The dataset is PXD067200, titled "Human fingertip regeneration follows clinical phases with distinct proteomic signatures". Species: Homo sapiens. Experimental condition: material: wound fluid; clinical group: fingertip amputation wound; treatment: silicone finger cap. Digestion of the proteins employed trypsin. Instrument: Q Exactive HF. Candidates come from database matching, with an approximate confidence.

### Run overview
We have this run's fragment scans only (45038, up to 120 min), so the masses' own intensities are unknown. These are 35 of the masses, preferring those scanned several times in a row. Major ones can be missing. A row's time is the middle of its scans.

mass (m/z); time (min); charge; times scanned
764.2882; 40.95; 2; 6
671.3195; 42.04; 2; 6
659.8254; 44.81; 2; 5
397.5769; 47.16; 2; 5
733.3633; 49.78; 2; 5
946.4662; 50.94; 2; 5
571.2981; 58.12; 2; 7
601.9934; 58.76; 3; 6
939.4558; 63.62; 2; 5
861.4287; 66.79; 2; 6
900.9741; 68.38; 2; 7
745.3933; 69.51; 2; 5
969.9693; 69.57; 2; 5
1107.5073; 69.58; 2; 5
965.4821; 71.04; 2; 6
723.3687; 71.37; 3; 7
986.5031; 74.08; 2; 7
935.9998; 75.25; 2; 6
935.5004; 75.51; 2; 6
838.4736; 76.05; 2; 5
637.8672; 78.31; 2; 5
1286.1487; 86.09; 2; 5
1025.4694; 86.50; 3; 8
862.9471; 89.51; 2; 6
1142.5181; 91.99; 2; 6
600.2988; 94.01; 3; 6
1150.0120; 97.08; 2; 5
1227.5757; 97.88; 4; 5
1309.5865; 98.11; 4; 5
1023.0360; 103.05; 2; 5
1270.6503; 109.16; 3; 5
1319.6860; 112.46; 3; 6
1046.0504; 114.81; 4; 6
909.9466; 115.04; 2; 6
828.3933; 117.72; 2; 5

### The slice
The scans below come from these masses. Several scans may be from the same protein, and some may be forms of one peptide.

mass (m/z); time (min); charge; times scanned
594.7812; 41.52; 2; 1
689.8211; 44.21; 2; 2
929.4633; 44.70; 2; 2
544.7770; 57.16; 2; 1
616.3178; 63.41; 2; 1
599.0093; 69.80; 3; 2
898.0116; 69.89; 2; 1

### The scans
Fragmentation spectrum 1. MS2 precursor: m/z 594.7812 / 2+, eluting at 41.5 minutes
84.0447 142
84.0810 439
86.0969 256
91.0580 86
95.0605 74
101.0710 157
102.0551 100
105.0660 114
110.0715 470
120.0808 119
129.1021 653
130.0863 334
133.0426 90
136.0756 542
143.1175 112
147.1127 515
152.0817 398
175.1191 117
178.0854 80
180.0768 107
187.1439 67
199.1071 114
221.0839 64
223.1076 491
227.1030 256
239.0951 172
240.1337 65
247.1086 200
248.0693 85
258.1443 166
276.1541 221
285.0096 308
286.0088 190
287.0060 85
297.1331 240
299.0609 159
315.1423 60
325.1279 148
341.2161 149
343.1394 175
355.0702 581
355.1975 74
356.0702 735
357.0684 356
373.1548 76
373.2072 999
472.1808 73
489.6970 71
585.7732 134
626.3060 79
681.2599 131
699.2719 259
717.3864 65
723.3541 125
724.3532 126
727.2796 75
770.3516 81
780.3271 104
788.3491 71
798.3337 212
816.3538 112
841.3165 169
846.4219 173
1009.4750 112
Ranked matches:
* [Acetyl]-HYEGSTVPEK, probability 90%
Annotation: y1 (147.1127), y2 (276.1541), y3 (373.2072), y7 (717.3864), y8 (846.4219), y9 (1009.4750), b1 (180.0768), b2 (343.1394), b3 (472.1808), b7 (816.3538), y1-H2O (129.1021), y1-NH3 (130.0863), y2-H2O (258.1443), y3-H2O (355.1975), b2-H2O (325.1279), b6-H2O (699.2719), b7-H2O (798.3337), a1 (152.0817), a2 (315.1423), p-H2O++ (585.7732), internal PE-CO (199.1071), internal PE (227.1030), imm(E-H2O) (84.0447), imm(K-NH3) (84.0810), imm(E) (102.0551), imm(H) (110.0715), imm(Y) (136.0756)

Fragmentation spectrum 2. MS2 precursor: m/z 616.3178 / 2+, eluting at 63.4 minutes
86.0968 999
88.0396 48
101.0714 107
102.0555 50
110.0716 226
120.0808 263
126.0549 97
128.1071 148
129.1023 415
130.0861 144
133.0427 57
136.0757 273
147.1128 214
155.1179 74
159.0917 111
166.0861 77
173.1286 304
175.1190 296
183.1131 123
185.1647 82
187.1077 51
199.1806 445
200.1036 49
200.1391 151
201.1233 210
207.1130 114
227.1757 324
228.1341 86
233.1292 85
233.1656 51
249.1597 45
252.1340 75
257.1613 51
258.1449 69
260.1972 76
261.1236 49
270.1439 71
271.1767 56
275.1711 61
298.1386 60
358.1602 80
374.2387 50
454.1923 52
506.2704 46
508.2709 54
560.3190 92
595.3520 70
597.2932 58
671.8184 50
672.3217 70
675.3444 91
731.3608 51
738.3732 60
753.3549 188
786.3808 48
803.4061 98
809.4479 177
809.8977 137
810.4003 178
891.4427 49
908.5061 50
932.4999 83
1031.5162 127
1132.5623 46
Ranked matches:
* VTS[Formyl]IQDWVQK, probability 90%
Annotation: y1 (147.1128), y2 (275.1711), y3 (374.2387), y4 (560.3190), y5 (675.3444), y6 (803.4061), y8 (1031.5162), y9 (1132.5623), b2 (201.1233), b6 (672.3217), y1-H2O (129.1023), y1-NH3 (130.0861), y2-H2O (257.1613), y2-NH3 (258.1449), y6-NH3 (786.3808), b2-H2O (183.1131), b3-H2O (298.1386), a2 (173.1286), imm(L/I) (86.0968), imm(D) (88.0396), imm(Q) (101.0714), imm(W) (159.0917)

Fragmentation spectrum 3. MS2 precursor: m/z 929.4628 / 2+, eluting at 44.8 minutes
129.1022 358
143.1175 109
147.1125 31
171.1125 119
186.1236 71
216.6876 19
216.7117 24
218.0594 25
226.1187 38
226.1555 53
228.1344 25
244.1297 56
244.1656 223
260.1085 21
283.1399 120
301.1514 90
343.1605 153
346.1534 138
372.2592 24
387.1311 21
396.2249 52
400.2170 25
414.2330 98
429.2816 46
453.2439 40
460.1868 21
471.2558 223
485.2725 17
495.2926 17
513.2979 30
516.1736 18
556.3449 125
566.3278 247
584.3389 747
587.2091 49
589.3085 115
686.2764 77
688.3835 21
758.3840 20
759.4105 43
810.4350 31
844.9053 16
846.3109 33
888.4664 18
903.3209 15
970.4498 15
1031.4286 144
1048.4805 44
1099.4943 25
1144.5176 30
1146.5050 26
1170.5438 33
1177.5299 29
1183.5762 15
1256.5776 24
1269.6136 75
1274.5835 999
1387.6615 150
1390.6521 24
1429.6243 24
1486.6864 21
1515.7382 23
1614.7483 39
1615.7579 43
Ranked matches:
* AVGDKLPEC[Carbamidomethyl]EAVC[Carbamidomethyl]GKPK, probability 99%
Annotation: y1 (147.1125), y2 (244.1656), y3 (372.2592), y4 (429.2816), y5 (589.3085), y6 (688.3835), y7 (759.4105), y8 (888.4664), y9 (1048.4805), y10 (1177.5299), y11 (1274.5835), y12 (1387.6615), y13 (1515.7382), y13++ (758.3840), b2 (171.1125), b3 (228.1344), b4 (343.1605), b5 (471.2558), b6 (584.3389), b8 (810.4350), b9 (970.4498), b10 (1099.4943), b11 (1170.5438), b12 (1269.6136), b13 (1429.6243), b14 (1486.6864), b15 (1614.7483), y1-H2O (129.1022), y2-H2O (226.1555), y11-H2O (1256.5776), b5-H2O (453.2439), b6-H2O (566.3278), a2 (143.1175), a6 (556.3449), internal GK (186.1236), internal C[Carbamidomethyl]G (218.0594), internal DK (244.1297), internal GDK (301.1514), internal C[Carbamidomethyl]GK (346.1534), internal PEC[Carbamidomethyl] (387.1311), internal VGDK (400.2170), internal GDKL (414.2330), internal C[Carbamidomethyl]EAV (460.1868), internal PEC[Carbamidomethyl]E (516.1736), internal PEC[Carbamidomethyl]EA (587.2091), internal PEC[Carbamidomethyl]EAV (686.2764), b15 isotope (1615.7579)

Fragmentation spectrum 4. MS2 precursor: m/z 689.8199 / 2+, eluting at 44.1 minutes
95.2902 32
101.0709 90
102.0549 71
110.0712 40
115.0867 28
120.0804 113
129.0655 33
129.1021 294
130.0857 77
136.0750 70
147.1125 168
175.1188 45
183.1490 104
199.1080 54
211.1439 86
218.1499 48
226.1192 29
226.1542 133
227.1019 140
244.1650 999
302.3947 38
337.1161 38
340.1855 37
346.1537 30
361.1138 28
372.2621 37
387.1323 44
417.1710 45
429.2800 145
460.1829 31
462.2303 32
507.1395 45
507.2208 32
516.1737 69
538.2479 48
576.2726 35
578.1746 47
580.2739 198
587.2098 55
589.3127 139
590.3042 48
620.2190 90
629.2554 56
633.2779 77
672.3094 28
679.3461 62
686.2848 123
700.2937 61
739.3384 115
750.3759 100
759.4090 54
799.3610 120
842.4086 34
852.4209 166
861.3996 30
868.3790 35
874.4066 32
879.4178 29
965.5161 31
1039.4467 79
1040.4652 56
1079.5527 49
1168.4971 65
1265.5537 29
Against scan 3, the neutral mass is about 479.29 Da lighter. Recurring here: that scan's y1, y2, y3 and y4.
Ranked matches:
* LPEC[Carbamidomethyl]EAVC[Trioxidation]GKPK, probability 90%
Annotation: y1 (147.1125), y2 (244.1650), y3 (372.2621), y4 (429.2800), y5 (580.2739), y6 (679.3461), y7 (750.3759), y8 (879.4178), y9 (1039.4467), y10 (1168.4971), y11 (1265.5537), y11++ (633.2779), b2 (211.1439), b3 (340.1855), b5 (629.2554), b6 (700.2937), b7 (799.3610), y1-H2O (129.1021), y1-NH3 (130.0857), y2-H2O (226.1542), y8-H2O (861.3996), a2 (183.1490), internal PE-CO (199.1080), internal PE (227.1019), internal C[Trioxidation]GK (337.1161), internal C[Carbamidomethyl]EA (361.1138), internal PEC[Carbamidomethyl] (387.1323), internal C[Carbamidomethyl]EAV (460.1829), internal PEC[Carbamidomethyl]E (516.1737), internal PEC[Carbamidomethyl]EA (587.2098), imm(E) (102.0549)

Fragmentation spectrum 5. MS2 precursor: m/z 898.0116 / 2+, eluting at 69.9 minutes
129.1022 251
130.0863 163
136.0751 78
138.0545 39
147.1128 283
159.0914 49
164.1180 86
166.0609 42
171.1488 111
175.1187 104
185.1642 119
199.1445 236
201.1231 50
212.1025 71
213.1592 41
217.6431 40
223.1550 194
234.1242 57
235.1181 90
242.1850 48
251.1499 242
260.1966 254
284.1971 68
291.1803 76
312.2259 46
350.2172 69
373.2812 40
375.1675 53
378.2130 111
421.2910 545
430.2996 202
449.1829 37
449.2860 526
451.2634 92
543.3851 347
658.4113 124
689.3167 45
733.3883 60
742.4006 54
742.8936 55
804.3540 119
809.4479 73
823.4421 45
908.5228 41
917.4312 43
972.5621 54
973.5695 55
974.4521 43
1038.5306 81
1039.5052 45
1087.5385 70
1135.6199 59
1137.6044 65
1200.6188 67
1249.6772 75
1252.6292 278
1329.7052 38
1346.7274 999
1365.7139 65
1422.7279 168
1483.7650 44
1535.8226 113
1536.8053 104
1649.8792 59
Ranked matches:
* VVLHPNYSQVDIGLIK, probability 99%
Annotation: y1 (147.1128), y2 (260.1966), y3 (373.2812), y4 (430.2996), y5 (543.3851), y6 (658.4113), y9 (972.5621), y10 (1135.6199), y11 (1249.6772), y12 (1346.7274), y13 (1483.7650), y13++ (742.4006), b2 (199.1445), b3 (312.2259), b4 (449.2860), b7 (823.4421), b9 (1038.5306), b10 (1137.6044), b11 (1252.6292), b12 (1365.7139), b13 (1422.7279), b14 (1535.8226), y1-H2O (129.1022), y1-NH3 (130.0863), y2-H2O (242.1850), y12-NH3 (1329.7052), y13-H2O++ (733.3883), a2 (171.1488), a4 (421.2910), internal VL-CO (185.1642), internal PN (212.1025), internal VL (213.1592), internal LH-CO (223.1550), internal HP (235.1181), internal LH (251.1499), internal IGL (284.1971), internal VLH (350.2172), internal PNY (375.1675), imm(Y) (136.0751), y9 isotope (973.5695)

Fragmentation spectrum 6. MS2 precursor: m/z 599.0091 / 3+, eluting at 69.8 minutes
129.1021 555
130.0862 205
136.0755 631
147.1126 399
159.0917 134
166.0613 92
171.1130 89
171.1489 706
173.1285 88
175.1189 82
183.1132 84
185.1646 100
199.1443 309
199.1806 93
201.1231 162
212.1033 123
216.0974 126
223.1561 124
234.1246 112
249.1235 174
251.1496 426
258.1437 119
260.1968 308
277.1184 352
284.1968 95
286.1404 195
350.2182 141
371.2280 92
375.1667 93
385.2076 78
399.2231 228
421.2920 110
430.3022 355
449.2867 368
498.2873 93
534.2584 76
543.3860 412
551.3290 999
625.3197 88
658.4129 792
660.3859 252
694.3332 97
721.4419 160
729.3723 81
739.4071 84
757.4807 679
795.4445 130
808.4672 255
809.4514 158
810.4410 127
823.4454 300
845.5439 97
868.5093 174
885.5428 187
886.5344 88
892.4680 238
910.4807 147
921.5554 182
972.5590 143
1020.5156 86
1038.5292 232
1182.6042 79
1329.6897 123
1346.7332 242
The same neutral mass as scan 5, at another charge and at about the same time. The peaks in common include scan 5's b7, b9, y1, y2, y4, y5, y6 and y12.
Ranked matches:
* VVLHPNYSQVDIGLIK, probability 99%
Annotation: y1 (147.1126), y2 (260.1968), y4 (430.3022), y5 (543.3860), y6 (658.4129), y7 (757.4807), y8 (885.5428), y12 (1346.7332), b2 (199.1443), b4 (449.2867), b6 (660.3859), b7 (823.4454), b8 (910.4807), b9 (1038.5292), y1-H2O (129.1021), y1-NH3 (130.0862), y8-NH3 (868.5093), b8-H2O (892.4680), a2 (171.1489), a4 (421.2920), internal IG (171.1130), internal PN (212.1033), internal SQ (216.0974), internal LH-CO (223.1561), internal LH (251.1496), internal IGL (284.1968), internal DIG (286.1404), internal VLH (350.2182), internal PNY (375.1667), internal VDIG (385.2076), internal DIGL (399.2231), imm(Y) (136.0755)

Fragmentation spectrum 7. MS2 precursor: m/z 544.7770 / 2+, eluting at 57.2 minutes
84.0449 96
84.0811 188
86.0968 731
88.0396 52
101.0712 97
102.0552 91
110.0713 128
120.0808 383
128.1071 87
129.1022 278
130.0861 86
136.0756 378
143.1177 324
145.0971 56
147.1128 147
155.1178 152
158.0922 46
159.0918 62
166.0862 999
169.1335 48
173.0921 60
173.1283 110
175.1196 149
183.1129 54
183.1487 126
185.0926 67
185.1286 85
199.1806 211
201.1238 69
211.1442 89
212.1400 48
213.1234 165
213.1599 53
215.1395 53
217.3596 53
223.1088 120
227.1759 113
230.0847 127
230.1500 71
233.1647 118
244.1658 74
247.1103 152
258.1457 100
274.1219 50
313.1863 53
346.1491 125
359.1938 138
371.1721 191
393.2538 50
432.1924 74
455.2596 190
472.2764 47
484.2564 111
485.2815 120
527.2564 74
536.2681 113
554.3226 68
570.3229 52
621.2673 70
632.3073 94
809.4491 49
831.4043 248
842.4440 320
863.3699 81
Ranked matches:
* VM[Oxidation]PIC[Carbamidomethyl]LPS[Formyl]K, probability 75%
Annotation: y1 (147.1128), y3 (359.1938), y4 (472.2764), y5 (632.3073), y7 (842.4440), b2 (247.1103), y1-H2O (129.1022), y1-NH3 (130.0861), b2-CH4SO (183.1129), p-NH3++ (536.2681), internal PIC[Carbamidomethyl] (371.1721), internal PIC[Carbamidomethyl]L (484.2564), imm(K-NH3) (84.0811), imm(L/I) (86.0968)

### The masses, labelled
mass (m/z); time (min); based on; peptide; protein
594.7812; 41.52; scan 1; [Acetyl]-HYEGSTVPEK; HP
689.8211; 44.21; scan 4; LPEC[Carbamidomethyl]EAVC[Trioxidation]GKPK; HP (or a close relative)
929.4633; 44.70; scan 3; AVGDKLPEC[Carbamidomethyl]EAVC[Carbamidomethyl]GKPK; HP (or a close relative)
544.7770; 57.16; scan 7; VM[Oxidation]PIC[Carbamidomethyl]LPS[Formyl]K (uncertain); HP (or a close relative), if the peptide is right
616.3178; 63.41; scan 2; VTS[Formyl]IQDWVQK; HP
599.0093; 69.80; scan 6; VVLHPNYSQVDIGLIK; HP
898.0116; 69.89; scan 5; VVLHPNYSQVDIGLIK; HP

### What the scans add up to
- Scans 1, 2, 3, 4, 5 and 6: 5 peptides of Haptoglobin (HP, P00738). These scans cover residues 137-153, 236-251, 312-321 and 392-401 of its 406 residues. 2 of the peptides could also come from a close relative. Scan 7 may belong here too.